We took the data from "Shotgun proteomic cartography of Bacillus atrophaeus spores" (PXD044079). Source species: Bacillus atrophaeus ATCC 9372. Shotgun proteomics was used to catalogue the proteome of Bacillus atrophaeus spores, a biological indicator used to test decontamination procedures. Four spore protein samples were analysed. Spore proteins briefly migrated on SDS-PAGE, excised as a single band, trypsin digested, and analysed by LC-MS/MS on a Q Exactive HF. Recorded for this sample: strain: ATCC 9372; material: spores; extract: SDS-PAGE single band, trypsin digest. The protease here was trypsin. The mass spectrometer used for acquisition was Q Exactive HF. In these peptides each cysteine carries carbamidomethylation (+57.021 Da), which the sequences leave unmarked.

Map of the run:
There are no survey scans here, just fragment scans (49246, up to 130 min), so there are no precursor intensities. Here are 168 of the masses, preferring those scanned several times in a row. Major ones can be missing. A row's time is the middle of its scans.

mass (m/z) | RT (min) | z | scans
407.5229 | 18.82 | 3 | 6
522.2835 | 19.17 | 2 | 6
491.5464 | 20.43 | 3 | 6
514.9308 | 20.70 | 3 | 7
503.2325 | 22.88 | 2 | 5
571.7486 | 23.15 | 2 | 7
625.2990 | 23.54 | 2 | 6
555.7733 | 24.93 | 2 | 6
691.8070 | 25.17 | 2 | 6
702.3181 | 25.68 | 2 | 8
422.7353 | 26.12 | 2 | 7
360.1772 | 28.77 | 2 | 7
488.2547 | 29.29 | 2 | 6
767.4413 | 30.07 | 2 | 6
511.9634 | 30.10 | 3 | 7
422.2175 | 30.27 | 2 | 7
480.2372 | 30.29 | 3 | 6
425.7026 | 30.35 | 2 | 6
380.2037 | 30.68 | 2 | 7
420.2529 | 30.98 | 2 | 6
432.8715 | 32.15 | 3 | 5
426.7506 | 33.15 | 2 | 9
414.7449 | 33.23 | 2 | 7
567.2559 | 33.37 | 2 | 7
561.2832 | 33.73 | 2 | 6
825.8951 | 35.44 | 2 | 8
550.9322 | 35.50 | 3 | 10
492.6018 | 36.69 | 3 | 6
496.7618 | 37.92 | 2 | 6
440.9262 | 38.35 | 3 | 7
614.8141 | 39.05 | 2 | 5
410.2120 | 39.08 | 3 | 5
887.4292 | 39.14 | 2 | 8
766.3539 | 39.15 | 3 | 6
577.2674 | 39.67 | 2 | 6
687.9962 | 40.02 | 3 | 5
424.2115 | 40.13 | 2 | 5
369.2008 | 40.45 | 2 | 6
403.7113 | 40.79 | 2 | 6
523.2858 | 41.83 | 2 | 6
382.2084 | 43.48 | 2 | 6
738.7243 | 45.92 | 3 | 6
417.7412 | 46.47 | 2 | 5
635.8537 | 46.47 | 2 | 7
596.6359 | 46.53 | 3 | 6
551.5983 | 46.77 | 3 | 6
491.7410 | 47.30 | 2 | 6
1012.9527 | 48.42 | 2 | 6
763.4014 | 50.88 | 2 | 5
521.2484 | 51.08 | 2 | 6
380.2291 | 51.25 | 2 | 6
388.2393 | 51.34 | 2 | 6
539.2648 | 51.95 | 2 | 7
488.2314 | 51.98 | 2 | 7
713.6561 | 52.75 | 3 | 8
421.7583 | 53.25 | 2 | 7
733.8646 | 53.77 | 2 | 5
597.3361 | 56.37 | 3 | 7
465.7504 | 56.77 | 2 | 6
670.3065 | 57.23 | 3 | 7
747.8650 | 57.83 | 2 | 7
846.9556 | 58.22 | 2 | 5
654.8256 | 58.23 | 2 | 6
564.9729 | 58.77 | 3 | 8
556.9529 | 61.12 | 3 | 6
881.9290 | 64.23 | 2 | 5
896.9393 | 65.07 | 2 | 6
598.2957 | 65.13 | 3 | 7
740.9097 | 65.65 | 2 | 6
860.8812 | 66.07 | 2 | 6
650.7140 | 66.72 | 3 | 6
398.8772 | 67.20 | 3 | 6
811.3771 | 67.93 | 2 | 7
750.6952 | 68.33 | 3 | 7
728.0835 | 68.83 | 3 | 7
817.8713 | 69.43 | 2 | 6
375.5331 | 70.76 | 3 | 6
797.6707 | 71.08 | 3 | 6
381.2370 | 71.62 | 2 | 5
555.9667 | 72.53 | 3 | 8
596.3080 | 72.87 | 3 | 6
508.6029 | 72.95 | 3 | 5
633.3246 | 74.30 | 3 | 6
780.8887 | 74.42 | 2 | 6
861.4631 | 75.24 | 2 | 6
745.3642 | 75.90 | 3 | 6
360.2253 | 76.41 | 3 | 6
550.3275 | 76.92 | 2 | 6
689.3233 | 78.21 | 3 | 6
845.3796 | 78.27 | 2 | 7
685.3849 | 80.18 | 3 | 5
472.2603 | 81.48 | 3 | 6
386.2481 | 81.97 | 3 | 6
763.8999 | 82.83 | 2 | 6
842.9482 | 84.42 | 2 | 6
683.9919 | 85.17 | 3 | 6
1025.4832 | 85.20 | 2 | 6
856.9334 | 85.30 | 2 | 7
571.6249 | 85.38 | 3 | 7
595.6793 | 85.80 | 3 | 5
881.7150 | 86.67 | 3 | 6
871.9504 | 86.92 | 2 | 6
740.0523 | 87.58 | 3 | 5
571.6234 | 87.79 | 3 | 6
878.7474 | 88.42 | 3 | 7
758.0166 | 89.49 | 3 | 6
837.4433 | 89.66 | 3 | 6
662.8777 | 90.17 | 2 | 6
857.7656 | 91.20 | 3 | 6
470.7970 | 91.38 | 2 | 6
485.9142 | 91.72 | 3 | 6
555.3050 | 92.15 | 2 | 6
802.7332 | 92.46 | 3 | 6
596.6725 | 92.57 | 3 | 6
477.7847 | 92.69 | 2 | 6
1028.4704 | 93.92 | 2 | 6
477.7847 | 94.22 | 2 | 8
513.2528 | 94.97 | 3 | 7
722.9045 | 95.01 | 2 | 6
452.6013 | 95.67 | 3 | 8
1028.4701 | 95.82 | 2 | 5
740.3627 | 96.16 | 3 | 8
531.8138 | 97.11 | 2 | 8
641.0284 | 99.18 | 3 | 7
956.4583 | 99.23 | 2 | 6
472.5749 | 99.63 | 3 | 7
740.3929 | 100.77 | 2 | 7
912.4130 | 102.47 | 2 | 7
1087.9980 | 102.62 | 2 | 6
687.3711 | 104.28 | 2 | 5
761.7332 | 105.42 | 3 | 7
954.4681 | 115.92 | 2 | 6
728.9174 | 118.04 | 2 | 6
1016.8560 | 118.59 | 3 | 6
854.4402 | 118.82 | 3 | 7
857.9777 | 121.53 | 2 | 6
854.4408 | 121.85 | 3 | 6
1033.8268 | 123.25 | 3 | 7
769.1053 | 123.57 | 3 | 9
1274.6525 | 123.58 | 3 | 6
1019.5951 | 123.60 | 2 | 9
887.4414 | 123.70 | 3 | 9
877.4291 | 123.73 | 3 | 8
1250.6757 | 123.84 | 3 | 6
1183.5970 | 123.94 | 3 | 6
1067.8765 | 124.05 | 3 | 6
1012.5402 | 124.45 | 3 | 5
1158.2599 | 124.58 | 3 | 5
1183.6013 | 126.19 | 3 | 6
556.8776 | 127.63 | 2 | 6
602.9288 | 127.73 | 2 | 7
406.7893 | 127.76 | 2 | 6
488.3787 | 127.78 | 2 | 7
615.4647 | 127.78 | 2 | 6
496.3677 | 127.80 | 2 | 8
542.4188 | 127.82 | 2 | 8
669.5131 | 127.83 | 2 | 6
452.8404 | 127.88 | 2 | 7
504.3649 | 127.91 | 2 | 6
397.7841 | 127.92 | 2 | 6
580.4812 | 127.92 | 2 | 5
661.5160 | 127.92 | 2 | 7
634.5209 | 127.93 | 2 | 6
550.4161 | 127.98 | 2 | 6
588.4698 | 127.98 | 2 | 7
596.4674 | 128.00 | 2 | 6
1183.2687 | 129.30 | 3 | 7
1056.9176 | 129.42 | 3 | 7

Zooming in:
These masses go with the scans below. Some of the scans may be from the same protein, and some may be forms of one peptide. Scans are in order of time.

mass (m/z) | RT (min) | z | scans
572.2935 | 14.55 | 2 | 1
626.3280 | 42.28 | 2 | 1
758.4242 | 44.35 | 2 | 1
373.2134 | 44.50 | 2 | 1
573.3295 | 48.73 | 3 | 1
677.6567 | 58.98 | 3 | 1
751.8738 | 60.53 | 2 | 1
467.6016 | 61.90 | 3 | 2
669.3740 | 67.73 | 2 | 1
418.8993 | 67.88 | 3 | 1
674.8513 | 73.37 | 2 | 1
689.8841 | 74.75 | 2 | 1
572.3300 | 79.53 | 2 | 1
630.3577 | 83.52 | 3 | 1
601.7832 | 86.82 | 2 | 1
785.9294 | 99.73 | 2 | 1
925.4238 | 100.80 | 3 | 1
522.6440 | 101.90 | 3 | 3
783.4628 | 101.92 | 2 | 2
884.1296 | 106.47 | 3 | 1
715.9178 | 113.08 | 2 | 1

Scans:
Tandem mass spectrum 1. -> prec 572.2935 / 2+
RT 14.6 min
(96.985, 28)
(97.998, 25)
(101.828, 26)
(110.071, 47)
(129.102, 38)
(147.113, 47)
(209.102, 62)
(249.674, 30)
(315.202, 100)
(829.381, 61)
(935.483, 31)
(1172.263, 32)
Possible sequences:
1. HATKEFDPAK (probable, 90%)
From: NAD(P)H-flavin oxidoreductase (BATR1942_01490, A0ABM5LTT6)
Peaks accounted for: {"110.07": "imm. H", "129.10": "y1-H2O", "147.11": "y1", "209.10": "b2", "315.20": "y3", "829.38": "b7", "935.48": "y8"}

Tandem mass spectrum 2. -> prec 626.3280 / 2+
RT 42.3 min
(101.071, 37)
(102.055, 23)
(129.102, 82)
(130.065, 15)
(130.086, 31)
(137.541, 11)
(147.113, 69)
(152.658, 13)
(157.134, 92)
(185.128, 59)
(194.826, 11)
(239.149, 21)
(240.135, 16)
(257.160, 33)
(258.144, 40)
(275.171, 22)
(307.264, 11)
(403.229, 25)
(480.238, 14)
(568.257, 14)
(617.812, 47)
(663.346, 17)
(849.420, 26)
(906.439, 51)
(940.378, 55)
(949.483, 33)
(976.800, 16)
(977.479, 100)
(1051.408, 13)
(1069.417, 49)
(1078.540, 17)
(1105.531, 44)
Possible sequences:
1. LREYTWGAQK (confident, 99%)
From: NAD(P)H-flavin oxidoreductase (BATR1942_01490, A0ABM5LTT6)
Peaks accounted for: {"101.07": "imm. Q", "102.06": "imm. E", "129.10": "y1-H2O", "130.09": "y1-NH3", "147.11": "y1", "257.16": "y2-H2O", "258.14": "y2-NH3", "275.17": "y2", "403.23": "y4", "480.24": "b8-H2O^2+", "617.81": "prec-NH3^2+", "663.35": "b5", "849.42": "b6", "906.44": "b7", "949.48": "a8", "977.48": "b8", "1105.53": "b9"}

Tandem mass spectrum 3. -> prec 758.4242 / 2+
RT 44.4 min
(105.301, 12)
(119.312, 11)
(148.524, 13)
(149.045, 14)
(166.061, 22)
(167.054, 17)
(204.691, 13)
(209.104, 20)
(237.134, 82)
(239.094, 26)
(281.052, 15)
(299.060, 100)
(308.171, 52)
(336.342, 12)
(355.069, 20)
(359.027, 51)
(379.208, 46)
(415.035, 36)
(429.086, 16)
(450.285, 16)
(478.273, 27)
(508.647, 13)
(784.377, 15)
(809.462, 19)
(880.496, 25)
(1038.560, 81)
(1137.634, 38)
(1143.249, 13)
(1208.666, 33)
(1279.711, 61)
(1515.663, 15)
Possible sequences:
1. VHAAVSAAVEHVAVR (probable, 90%)
From: NAD-dependent malic enzyme (Conversion of malate into pyruvate) (BATR1942_10060, A0ABN3ZAC8)
Peaks accounted for: {"209.10": "internal HA", "237.13": "b2", "308.17": "b3", "379.21": "b4", "478.27": "b5", "809.46": "y7", "880.50": "y8", "1038.56": "y10", "1137.63": "y11", "1208.67": "y12", "1279.71": "y13"}

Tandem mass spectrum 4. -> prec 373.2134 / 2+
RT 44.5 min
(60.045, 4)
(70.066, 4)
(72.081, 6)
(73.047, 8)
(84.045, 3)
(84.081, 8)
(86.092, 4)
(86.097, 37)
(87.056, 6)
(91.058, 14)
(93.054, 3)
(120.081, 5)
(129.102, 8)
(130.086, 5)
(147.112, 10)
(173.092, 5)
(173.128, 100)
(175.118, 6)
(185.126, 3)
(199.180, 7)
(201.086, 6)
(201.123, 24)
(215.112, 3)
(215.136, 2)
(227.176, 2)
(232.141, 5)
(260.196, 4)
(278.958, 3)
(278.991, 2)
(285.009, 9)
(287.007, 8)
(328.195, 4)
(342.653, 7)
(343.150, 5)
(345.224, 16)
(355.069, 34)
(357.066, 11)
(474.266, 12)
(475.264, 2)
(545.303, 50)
Possible sequences:
1. SLAELGR (confident, 99%)
From: NAD-dependent malic enzyme (Conversion of malate into pyruvate) (BATR1942_10060, A0ABN3ZAC8)
Peaks accounted for: {"60.05": "a1", "84.05": "imm. E-H2O", "86.10": "imm. L/I", "173.09": "internal AE-CO", "173.13": "a2", "175.12": "y1", "185.13": "internal LA", "201.09": "internal AE", "201.12": "b2", "215.11": "y2-NH3", "232.14": "y2", "328.20": "y3-NH3", "345.22": "y3", "474.27": "y4", "545.30": "y5"}

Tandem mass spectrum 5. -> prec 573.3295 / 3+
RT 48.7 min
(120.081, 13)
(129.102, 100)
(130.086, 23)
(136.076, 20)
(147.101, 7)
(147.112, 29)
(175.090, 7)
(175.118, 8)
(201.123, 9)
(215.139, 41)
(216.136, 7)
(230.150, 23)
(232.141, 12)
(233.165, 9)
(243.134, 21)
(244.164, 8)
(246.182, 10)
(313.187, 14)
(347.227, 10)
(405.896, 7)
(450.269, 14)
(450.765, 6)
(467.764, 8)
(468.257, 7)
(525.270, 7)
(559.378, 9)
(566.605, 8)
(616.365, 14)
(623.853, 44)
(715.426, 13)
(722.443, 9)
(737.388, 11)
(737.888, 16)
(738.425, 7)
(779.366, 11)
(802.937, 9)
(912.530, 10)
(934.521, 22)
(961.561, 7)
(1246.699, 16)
Possible sequences:
1. IETKPSKPDYLVTVK (confident, 99%)
From: YvrH (BATR1942_18425, A0ABM5M366)
Peaks accounted for: {"129.10": "y1-H2O", "130.09": "y1-NH3", "136.08": "imm. Y", "147.11": "y1", "201.12": "internal VT", "215.14": "a2", "230.15": "internal TK", "243.13": "b2", "246.18": "y2", "313.19": "internal KPS", "347.23": "y3", "467.76": "y8^2+", "559.38": "y5", "623.85": "y11^2+", "722.44": "y6", "738.43": "y13^2+", "934.52": "y8", "1246.70": "y11"}

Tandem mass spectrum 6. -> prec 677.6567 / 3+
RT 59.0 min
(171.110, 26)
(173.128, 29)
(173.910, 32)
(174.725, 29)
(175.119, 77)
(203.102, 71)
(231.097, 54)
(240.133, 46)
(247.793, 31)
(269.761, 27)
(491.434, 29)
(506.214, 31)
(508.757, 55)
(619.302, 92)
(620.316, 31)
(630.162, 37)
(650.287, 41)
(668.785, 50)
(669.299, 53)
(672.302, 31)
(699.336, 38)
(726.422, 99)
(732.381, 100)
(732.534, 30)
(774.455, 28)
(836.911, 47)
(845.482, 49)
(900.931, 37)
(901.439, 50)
Possible sequences:
1. TEEFQKHDFHLLESDR (probable, 90%)
From: NAD(P)H-flavin oxidoreductase (BATR1942_01490, A0ABM5LTT6)
Peaks accounted for: {"175.12": "y1", "203.10": "a2", "231.10": "b2", "506.21": "y4", "508.76": "y8^2+", "619.30": "y5", "650.29": "b10^2+", "732.38": "y6", "900.93": "y14^2+", "901.44": "y14^2+ isotope"}

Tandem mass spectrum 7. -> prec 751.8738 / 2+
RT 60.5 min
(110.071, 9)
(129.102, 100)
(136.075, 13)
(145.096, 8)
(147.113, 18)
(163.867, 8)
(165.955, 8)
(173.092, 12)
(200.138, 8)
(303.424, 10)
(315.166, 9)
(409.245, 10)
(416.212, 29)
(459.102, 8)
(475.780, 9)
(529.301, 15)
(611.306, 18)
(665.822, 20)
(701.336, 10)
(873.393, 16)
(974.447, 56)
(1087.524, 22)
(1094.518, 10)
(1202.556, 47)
Possible sequences:
1. TAKDITFDSDYVK (confident, 99%)
From: NAD(P)H-flavin oxidoreductase (BATR1942_01490, A0ABM5LTT6)
Peaks accounted for: {"129.10": "y1-H2O", "136.08": "imm. Y", "145.10": "a2", "147.11": "y1", "173.09": "b2", "200.14": "internal AK", "315.17": "internal AKD", "409.25": "y3", "416.21": "b4", "529.30": "b5", "611.31": "y5", "665.82": "y11^2+", "701.34": "y12^2+", "873.39": "y7", "974.45": "y8", "1087.52": "y9", "1094.52": "b10", "1202.56": "y10"}

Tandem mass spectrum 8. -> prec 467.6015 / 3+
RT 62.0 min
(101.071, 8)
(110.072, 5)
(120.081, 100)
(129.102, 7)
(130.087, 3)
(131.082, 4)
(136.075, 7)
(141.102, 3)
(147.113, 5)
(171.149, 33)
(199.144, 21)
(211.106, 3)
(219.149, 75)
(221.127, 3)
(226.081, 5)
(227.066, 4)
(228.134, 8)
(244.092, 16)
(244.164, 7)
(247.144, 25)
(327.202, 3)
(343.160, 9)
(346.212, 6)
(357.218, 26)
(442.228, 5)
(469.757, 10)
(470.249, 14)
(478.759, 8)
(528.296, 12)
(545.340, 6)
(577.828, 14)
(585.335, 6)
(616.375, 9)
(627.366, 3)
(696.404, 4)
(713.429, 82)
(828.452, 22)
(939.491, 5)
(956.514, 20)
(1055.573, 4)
Possible sequences:
1. FVVVQDPALREK (confident, 99%)
From: NAD(P)H-flavin oxidoreductase (BATR1942_01490, A0ABM5LTT6)
Peaks accounted for: {"101.07": "imm. Q", "120.08": "imm. F", "129.10": "y1-H2O", "130.09": "y1-NH3", "147.11": "y1", "171.15": "internal VV-CO", "199.14": "internal VV", "219.15": "a2", "228.13": "internal VQ", "244.09": "internal QD", "247.14": "b2", "327.20": "internal VVQ", "343.16": "internal VQD", "346.21": "b3", "357.22": "y6^2+", "442.23": "internal VVQD", "469.76": "y8-H2O^2+", "470.25": "y8-NH3^2+", "478.76": "y8^2+", "528.30": "y9^2+", "545.34": "y4", "577.83": "y10^2+", "616.38": "y5", "627.37": "y11^2+", "696.40": "y6-NH3", "713.43": "y6", "828.45": "y7", "939.49": "y8-NH3", "956.51": "y8", "1055.57": "y9"}

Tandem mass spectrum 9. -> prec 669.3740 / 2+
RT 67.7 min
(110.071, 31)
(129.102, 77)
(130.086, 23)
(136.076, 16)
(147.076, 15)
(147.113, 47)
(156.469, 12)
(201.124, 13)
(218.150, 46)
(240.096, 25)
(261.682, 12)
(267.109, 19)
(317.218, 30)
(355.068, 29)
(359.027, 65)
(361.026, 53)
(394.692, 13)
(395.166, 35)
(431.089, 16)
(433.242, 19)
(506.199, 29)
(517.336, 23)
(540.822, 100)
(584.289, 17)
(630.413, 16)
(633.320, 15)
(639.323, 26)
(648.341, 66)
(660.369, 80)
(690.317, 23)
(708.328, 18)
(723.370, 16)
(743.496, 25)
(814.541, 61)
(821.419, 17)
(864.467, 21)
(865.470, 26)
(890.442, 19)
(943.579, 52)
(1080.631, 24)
Possible sequences:
1. EQHEALISIVAK (confident, 99%)
From: Piezosome subunit (BATR1942_10695, A0ABN3ZBA1)
Peaks accounted for: {"110.07": "imm. H", "129.10": "y1-H2O", "130.09": "y1-NH3", "147.11": "y1", "201.12": "y2-NH3", "218.15": "y2", "240.10": "b2-H2O", "267.11": "internal HE", "317.22": "y3", "395.17": "b3", "506.20": "b4-H2O", "517.34": "y5", "540.82": "y10^2+", "630.41": "y6", "660.37": "prec-H2O^2+", "690.32": "b6-H2O", "708.33": "b6", "743.50": "y7", "814.54": "y8", "821.42": "b7", "890.44": "b8-H2O", "943.58": "y9", "1080.63": "y10"}

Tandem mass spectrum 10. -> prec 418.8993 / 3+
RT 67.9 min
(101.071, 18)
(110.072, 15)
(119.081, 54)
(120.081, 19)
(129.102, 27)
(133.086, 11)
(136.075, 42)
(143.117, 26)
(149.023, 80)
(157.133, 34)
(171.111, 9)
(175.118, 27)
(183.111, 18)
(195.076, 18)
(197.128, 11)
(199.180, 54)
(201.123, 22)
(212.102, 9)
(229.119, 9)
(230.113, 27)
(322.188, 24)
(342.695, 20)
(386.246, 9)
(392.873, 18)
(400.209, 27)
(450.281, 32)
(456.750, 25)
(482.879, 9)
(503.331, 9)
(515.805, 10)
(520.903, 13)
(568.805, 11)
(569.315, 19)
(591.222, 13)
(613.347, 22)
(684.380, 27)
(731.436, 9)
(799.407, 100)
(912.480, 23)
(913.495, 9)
Possible sequences:
1. TQIIDAYKFR (confident, 99%)
From: NAD(P)H-flavin oxidoreductase (BATR1942_01490, A0ABM5LTT6)
Peaks accounted for: {"101.07": "imm. Q", "120.08": "imm. F", "136.08": "imm. Y", "175.12": "y1", "201.12": "internal ID-CO", "212.10": "b2-H2O", "229.12": "internal ID", "230.11": "b2", "322.19": "y2", "342.70": "y5^2+", "400.21": "y6^2+", "450.28": "y3", "456.75": "y7^2+", "568.81": "y9-NH3^2+", "613.35": "y4", "684.38": "y5", "799.41": "y6"}

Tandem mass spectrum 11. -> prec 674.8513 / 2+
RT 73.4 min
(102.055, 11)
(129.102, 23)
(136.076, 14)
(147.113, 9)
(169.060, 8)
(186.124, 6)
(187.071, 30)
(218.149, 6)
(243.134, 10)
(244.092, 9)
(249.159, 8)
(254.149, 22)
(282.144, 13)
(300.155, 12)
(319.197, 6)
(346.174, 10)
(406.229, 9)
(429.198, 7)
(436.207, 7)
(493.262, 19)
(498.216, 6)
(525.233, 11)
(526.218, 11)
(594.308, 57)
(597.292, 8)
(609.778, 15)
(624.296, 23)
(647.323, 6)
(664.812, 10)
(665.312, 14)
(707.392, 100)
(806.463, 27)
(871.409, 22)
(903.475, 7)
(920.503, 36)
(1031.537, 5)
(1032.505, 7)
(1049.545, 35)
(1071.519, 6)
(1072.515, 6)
Possible sequences:
1. EGIENVITSSTAK (confident, 99%)
From: YvrH (BATR1942_18425, A0ABM5M366)
Peaks accounted for: {"102.06": "a1", "129.10": "y1-H2O", "147.11": "y1", "169.06": "b2-H2O", "187.07": "b2", "218.15": "y2", "243.13": "internal IE", "244.09": "internal EN", "282.14": "b3-H2O", "300.16": "b3", "319.20": "y3", "406.23": "y4", "429.20": "b4", "493.26": "y5", "525.23": "b5-H2O", "526.22": "b5-NH3", "594.31": "y6", "624.30": "b6-H2O", "707.39": "y7", "806.46": "y8", "903.48": "y9-NH3", "920.50": "y9", "1031.54": "y10-H2O", "1049.55": "y10"}

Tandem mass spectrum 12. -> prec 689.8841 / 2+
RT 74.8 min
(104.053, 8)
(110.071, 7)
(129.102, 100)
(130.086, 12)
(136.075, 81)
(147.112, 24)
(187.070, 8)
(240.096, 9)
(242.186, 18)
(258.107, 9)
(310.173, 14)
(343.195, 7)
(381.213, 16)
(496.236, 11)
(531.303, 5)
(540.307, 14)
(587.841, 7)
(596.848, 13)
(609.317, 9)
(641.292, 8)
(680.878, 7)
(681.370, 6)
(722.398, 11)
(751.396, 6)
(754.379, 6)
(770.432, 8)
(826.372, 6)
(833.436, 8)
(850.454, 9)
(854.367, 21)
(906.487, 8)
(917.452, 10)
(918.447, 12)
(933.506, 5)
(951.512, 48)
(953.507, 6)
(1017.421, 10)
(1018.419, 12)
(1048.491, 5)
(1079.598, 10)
Possible sequences:
1. ADLKTQIIDAYK (confident, 99%)
From: NAD(P)H-flavin oxidoreductase (BATR1942_01490, A0ABM5LTT6)
Peaks accounted for: {"129.10": "y1-H2O", "130.09": "y1-NH3", "136.08": "imm. Y", "147.11": "y1", "187.07": "b2", "242.19": "internal LK", "310.17": "y2", "343.20": "internal TQI", "381.21": "y3", "496.24": "y4", "531.30": "y9-H2O^2+", "540.31": "y9^2+", "587.84": "y10-H2O^2+", "596.85": "y10^2+", "609.32": "y5", "680.88": "prec-H2O^2+", "681.37": "prec-NH3^2+", "722.40": "y6", "770.43": "b7", "833.44": "y7-NH3", "850.45": "y7", "933.51": "y8-H2O", "951.51": "y8", "1079.60": "y9"}
Likely co-fragmented peptide: RFEEEYYMYLDQNHK [z=3] - y5 641.29, y6 754.38, b6 854.37, b7 1017.42

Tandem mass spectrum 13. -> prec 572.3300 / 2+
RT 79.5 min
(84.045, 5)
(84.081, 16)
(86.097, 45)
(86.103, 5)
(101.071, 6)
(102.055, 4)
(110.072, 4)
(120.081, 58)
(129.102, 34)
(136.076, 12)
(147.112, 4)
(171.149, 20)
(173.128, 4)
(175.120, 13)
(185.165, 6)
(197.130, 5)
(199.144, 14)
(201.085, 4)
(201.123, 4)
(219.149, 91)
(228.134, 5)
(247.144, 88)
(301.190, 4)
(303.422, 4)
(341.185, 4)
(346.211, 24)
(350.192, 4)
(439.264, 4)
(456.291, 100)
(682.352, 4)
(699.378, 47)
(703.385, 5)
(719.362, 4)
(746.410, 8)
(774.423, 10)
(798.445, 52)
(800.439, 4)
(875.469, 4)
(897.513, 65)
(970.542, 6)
Against scan 8, the neutral mass is about 257.14 Da lighter. Recurring here: scan 8's b2 and b3. Shifted by that mass, divided by the ion's charge: scan 8's y6 to 456.29 (y4 here), y8 to 699.38 (y6 here), y8^2+ to 350.19 (y6^2+ here), y9 to 798.45 (y7 here).
Possible sequences:
1. FVVVQDPALR (confident, 99%)
From: NAD(P)H-flavin oxidoreductase (BATR1942_01490, A0ABM5LTT6)
Peaks accounted for: {"84.05": "imm. Q-NH3", "86.10": "imm. L/I", "101.07": "imm. Q", "120.08": "imm. F", "171.15": "internal VV-CO", "175.12": "y1", "199.14": "internal VV", "219.15": "a2", "228.13": "internal VQ", "247.14": "b2", "341.19": "y6-H2O^2+", "346.21": "b3", "350.19": "y6^2+", "439.26": "y4-NH3", "456.29": "y4", "682.35": "y6-NH3", "699.38": "y6", "798.45": "y7", "897.51": "y8"}

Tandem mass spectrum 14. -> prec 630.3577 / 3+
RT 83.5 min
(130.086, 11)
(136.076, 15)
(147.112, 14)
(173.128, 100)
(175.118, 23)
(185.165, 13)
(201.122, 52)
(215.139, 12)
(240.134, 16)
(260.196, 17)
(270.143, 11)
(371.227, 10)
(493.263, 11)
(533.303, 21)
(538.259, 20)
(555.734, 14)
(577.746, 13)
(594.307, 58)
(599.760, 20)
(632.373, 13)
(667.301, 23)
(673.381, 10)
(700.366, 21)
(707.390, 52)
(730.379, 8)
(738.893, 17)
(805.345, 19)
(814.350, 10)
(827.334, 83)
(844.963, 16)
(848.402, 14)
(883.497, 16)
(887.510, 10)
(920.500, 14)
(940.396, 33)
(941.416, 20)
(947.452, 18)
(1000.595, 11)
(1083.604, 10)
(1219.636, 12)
Compared with scan 11, this peptide measures about 540.36 Da heavier. Shared peaks include that scan's y1, y5, y6, y7 and y9.
Possible sequences:
1. TVLVKEGIENVITSSTAK (confident, 99%)
From: YvrH (BATR1942_18425, A0ABM5M366)
Peaks accounted for: {"130.09": "y1-NH3", "147.11": "y1", "173.13": "a2", "201.12": "b2", "215.14": "internal IT", "493.26": "y5", "533.30": "b10-H2O^2+", "594.31": "y6", "707.39": "y7", "730.38": "y14-NH3^2+", "738.89": "y14^2+", "844.96": "y16^2+", "920.50": "y9", "1083.60": "b10", "1219.64": "y12"}
Likely co-fragmented peptide: LKEMMTNVICEESFR [z=3] - y1 175.12, b3 371.23, y4 538.26, y5 667.30, y6 827.33, b7 848.40

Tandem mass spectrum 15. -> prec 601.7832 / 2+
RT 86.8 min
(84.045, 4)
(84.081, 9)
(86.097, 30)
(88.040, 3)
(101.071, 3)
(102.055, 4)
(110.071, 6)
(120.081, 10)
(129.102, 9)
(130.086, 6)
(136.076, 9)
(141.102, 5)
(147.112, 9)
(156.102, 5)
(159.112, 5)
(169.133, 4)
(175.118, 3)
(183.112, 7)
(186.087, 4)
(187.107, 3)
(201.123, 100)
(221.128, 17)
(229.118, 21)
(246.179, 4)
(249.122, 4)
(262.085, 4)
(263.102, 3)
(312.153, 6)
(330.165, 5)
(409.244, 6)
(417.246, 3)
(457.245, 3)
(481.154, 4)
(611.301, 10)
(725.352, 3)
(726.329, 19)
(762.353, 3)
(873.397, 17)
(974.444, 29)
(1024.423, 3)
Relative to scan 7, the neutral mass is about 300.18 Da lighter. Recurring here: that scan's y1, y3, y5, y7 and y8. Moved by the same mass: scan 7's b5 to 229.12 (b2 here).
Possible sequences:
1. DITFDSDYVK (confident, 99%)
From: NAD(P)H-flavin oxidoreductase (BATR1942_01490, A0ABM5LTT6)
Peaks accounted for: {"84.08": "imm. K-NH3", "86.10": "imm. L/I", "88.04": "a1", "120.08": "imm. F", "129.10": "y1-H2O", "130.09": "y1-NH3", "136.08": "imm. Y", "147.11": "y1", "201.12": "a2", "221.13": "internal TF-CO", "229.12": "b2", "246.18": "y2", "249.12": "internal TF", "263.10": "internal FD", "312.15": "b3-H2O", "330.17": "b3", "409.24": "y3", "481.15": "internal DSDY", "611.30": "y5", "726.33": "y6", "873.40": "y7", "974.44": "y8"}

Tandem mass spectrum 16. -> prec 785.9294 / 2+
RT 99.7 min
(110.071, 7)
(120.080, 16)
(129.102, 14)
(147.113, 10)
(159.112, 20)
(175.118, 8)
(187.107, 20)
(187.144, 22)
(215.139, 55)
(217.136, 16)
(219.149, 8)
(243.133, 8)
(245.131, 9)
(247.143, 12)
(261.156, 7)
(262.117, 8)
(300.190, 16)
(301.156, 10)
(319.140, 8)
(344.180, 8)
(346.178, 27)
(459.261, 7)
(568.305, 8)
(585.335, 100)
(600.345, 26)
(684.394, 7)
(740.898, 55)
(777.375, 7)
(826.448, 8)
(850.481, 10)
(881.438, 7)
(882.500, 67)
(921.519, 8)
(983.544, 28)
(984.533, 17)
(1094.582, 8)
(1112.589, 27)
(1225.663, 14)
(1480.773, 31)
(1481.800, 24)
Possible sequences:
1. TLMIETPTVPGNLGK (confident, 99%)
From: NAD-dependent malic enzyme (Conversion of malate into pyruvate) (BATR1942_10060, A0ABN3ZAC8)
Peaks accounted for: {"129.10": "y1-H2O", "147.11": "y1", "187.11": "y2-NH3", "187.14": "a2", "215.14": "b2", "217.14": "internal LM-CO", "243.13": "internal IE", "245.13": "internal LM", "300.19": "y3-NH3", "344.18": "internal IET", "346.18": "b3", "459.26": "b4", "568.31": "y6-NH3", "585.34": "y6", "684.39": "y7", "882.50": "y9", "983.54": "y10", "1094.58": "y11-H2O", "1112.59": "y11", "1225.66": "y12"}

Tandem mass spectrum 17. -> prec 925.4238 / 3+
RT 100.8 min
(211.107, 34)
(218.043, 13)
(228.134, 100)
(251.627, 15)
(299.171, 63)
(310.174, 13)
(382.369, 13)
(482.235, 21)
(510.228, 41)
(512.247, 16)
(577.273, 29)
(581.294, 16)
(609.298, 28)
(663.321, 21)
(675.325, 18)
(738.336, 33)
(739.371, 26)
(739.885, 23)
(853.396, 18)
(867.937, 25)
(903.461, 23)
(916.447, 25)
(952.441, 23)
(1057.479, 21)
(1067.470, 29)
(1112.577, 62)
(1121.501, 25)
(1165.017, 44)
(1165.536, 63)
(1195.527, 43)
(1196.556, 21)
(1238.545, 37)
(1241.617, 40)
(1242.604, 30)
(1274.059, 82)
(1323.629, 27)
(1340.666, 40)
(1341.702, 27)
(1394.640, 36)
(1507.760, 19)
Possible sequences:
1. VQAFSETCSQEIAKQDVFEWSER (probable, 90%)
From: Piezosome subunit (BATR1942_10695, A0ABN3ZBA1)
Peaks accounted for: {"211.11": "b2-NH3", "228.13": "b2", "299.17": "b3", "577.27": "y4", "853.40": "y6", "952.44": "y7", "1067.47": "y8", "1121.50": "y18^2+", "1165.02": "y19^2+", "1195.53": "y9", "1238.55": "y20^2+", "1274.06": "y21^2+", "1323.63": "y10", "1394.64": "y11", "1507.76": "y12"}

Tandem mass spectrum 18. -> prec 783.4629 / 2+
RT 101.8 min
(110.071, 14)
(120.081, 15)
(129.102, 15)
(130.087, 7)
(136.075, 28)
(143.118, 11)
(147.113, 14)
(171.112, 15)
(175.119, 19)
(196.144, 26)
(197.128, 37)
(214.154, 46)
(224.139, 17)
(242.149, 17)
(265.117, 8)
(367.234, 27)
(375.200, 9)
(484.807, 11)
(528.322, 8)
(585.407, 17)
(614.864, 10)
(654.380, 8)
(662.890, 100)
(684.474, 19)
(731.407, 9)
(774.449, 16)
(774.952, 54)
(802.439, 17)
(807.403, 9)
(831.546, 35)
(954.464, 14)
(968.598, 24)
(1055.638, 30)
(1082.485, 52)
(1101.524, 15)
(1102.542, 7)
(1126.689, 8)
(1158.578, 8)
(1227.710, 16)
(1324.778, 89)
Possible sequences:
1. QLPTASHFVLILAR (confident, 99%)
From: NAD(P)H-flavin oxidoreductase (BATR1942_01490, A0ABM5LTT6)
Peaks accounted for: {"110.07": "imm. H", "120.08": "imm. F", "175.12": "y1", "214.15": "a2", "224.14": "b2-H2O", "242.15": "b2", "484.81": "y8^2+", "528.32": "y9^2+", "585.41": "y5", "654.38": "y12-NH3^2+", "662.89": "y12^2+", "684.47": "y6", "774.45": "prec-H2O^2+", "774.95": "prec-NH3^2+", "831.55": "y7", "968.60": "y8", "1055.64": "y9", "1126.69": "y10", "1227.71": "y11", "1324.78": "y12"}

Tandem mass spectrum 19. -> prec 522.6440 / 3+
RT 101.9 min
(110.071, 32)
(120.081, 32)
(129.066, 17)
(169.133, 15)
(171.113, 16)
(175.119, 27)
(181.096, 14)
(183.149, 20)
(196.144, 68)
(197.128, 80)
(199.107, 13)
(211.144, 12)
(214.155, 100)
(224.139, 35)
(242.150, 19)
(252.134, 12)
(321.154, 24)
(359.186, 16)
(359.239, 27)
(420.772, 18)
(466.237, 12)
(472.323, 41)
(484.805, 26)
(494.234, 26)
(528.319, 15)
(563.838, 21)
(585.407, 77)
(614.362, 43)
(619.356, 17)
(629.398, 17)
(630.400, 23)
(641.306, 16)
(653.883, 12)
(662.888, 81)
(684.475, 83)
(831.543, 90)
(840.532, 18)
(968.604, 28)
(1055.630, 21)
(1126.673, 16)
Same neutral mass as scan 18, in a different charge state and at about the same time. Shared peaks include that scan's y6, y7, y8, y8^2+, y9, y9^2+, y10 and y12^2+.
Possible sequences:
1. QLPTASHFVLILAR (confident, 99%)
From: NAD(P)H-flavin oxidoreductase (BATR1942_01490, A0ABM5LTT6)
Peaks accounted for: {"110.07": "imm. H", "120.08": "imm. F", "171.11": "internal PT-CO", "175.12": "y1", "181.10": "internal PT-H2O", "183.15": "internal LP-CO", "199.11": "internal PT", "211.14": "internal LP", "214.16": "a2", "224.14": "b2-H2O", "242.15": "b2", "359.19": "b7-H2O^2+", "359.24": "y3", "472.32": "y4", "484.81": "y8^2+", "494.23": "internal PTASH", "528.32": "y9^2+", "563.84": "y10^2+", "585.41": "y5", "614.36": "y11^2+", "641.31": "internal PTASHF", "653.88": "y12-H2O^2+", "662.89": "y12^2+", "684.48": "y6", "831.54": "y7", "968.60": "y8", "1055.63": "y9", "1126.67": "y10"}

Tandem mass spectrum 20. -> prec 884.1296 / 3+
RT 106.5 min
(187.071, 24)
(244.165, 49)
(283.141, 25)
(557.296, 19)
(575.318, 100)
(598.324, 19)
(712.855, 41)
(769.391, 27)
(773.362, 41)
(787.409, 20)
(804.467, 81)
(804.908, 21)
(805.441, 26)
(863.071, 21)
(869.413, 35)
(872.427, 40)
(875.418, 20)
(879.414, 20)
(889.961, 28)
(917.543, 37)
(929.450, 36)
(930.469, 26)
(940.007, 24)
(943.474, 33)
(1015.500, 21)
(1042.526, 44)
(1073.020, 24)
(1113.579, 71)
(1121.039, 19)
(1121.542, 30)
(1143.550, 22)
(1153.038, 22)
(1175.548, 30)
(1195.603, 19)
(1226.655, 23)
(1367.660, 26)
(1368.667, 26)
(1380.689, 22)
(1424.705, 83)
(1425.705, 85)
Possible sequences:
1. GEETDKIVGLAIGGDDYITKPFSPK (confident, 99%)
From: YvrH (BATR1942_18425, A0ABM5M366)
Peaks accounted for: {"187.07": "b2", "244.17": "y2", "557.30": "b11^2+", "575.32": "y5", "598.32": "y10^2+", "712.86": "y13^2+", "769.39": "y14^2+", "773.36": "b7", "804.47": "y7", "804.91": "y15^2+", "872.43": "b8", "889.96": "y17^2+", "917.54": "y8", "929.45": "b9", "1042.53": "b10", "1113.58": "b11", "1195.60": "b23-NH3^2+", "1226.66": "b12", "1367.66": "y12", "1368.67": "y12 isotope", "1424.71": "y13", "1425.71": "y13 isotope"}

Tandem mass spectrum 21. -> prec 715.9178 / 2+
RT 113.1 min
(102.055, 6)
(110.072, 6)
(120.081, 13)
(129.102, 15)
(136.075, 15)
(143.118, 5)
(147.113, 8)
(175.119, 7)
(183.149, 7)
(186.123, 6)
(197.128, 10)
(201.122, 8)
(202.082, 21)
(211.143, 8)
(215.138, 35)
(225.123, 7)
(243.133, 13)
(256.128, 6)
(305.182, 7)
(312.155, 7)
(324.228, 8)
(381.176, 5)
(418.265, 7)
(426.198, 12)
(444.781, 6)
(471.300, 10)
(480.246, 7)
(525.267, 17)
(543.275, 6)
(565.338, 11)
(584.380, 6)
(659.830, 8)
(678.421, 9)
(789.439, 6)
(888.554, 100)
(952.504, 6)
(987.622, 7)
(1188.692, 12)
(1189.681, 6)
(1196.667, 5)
Possible sequences:
1. ELSNVPIIFLSAK (confident, 99%)
From: YvrH (BATR1942_18425, A0ABM5M366)
Peaks accounted for: {"102.06": "a1", "120.08": "imm. F", "129.10": "y1-H2O", "147.11": "y1", "183.15": "internal PI-CO", "197.13": "internal VP", "201.12": "y2-NH3", "202.08": "internal SN", "211.14": "internal PI", "215.14": "a2", "225.12": "b2-H2O", "243.13": "b2", "305.18": "y3", "312.16": "b3-H2O", "324.23": "internal PII", "418.27": "y4", "426.20": "b4-H2O", "444.78": "y8^2+", "525.27": "b5-H2O", "543.28": "b5", "565.34": "y5", "584.38": "internal PIIFL", "678.42": "y6", "888.55": "y8", "987.62": "y9", "1188.69": "y11"}

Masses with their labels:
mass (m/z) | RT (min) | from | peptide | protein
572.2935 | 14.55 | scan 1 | HATKEFDPAK | NAD(P)H-flavin oxidoreductase (A0ABM5LTT6)
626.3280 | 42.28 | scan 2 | LREYTWGAQK | NAD(P)H-flavin oxidoreductase (A0ABM5LTT6)
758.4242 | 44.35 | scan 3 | VHAAVSAAVEHVAVR | NAD-dependent malic enzyme (Conversion of malate into pyruvate) (A0ABN3ZAC8)
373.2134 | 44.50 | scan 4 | SLAELGR | NAD-dependent malic enzyme (Conversion of malate into pyruvate) (A0ABN3ZAC8)
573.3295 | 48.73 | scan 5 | IETKPSKPDYLVTVK | YvrH (A0ABM5M366)
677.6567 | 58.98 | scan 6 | TEEFQKHDFHLLESDR | NAD(P)H-flavin oxidoreductase (A0ABM5LTT6)
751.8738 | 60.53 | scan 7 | TAKDITFDSDYVK | NAD(P)H-flavin oxidoreductase (A0ABM5LTT6)
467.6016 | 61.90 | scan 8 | FVVVQDPALREK | NAD(P)H-flavin oxidoreductase (A0ABM5LTT6)
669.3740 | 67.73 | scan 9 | EQHEALISIVAK | Piezosome subunit (A0ABN3ZBA1)
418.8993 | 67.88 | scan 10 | TQIIDAYKFR | NAD(P)H-flavin oxidoreductase (A0ABM5LTT6)
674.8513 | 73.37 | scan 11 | EGIENVITSSTAK | YvrH (A0ABM5M366)
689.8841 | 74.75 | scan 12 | ADLKTQIIDAYK | NAD(P)H-flavin oxidoreductase (A0ABM5LTT6)
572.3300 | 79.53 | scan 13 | FVVVQDPALR | NAD(P)H-flavin oxidoreductase (A0ABM5LTT6)
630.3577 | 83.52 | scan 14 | TVLVKEGIENVITSSTAK | YvrH (A0ABM5M366)
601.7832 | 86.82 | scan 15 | DITFDSDYVK | NAD(P)H-flavin oxidoreductase (A0ABM5LTT6)
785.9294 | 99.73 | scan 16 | TLMIETPTVPGNLGK | NAD-dependent malic enzyme (Conversion of malate into pyruvate) (A0ABN3ZAC8)
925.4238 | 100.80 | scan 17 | VQAFSETCSQEIAKQDVFEWSER | Piezosome subunit (A0ABN3ZBA1)
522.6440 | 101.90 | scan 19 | QLPTASHFVLILAR | NAD(P)H-flavin oxidoreductase (A0ABM5LTT6)
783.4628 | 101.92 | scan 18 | QLPTASHFVLILAR | NAD(P)H-flavin oxidoreductase (A0ABM5LTT6)
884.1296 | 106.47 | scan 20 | GEETDKIVGLAIGGDDYITKPFSPK | YvrH (A0ABM5M366)
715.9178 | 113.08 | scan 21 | ELSNVPIIFLSAK | YvrH (A0ABM5M366)

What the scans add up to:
- Scans 1, 2, 6, 7, 8, 10, 12, 13, 15, 18 and 19: 10 peptides of NAD(P)H-flavin oxidoreductase (BATR1942_01490, A0ABM5LTT6). These scans cover residues 2-25, 53-101 and 122-137 of its 221 residues.
- Scans 3, 4 and 16: 3 peptides of NAD-dependent malic enzyme (Conversion of malate into pyruvate) (BATR1942_10060, A0ABN3ZAC8). These scans cover residues 9-23, 104-110 and 422-436 of its 439 residues.
- Scans 5, 11, 14, 20 and 21: 5 peptides of YvrH (BATR1942_18425, A0ABM5M366). These scans cover residues 23-40, 74-111 and 211-225 of its 236 residues.
- Scans 9 and 17: 2 peptides of Piezosome subunit (BATR1942_10695, A0ABN3ZBA1). These scans cover residues 49-60 and 108-130 of its 283 residues.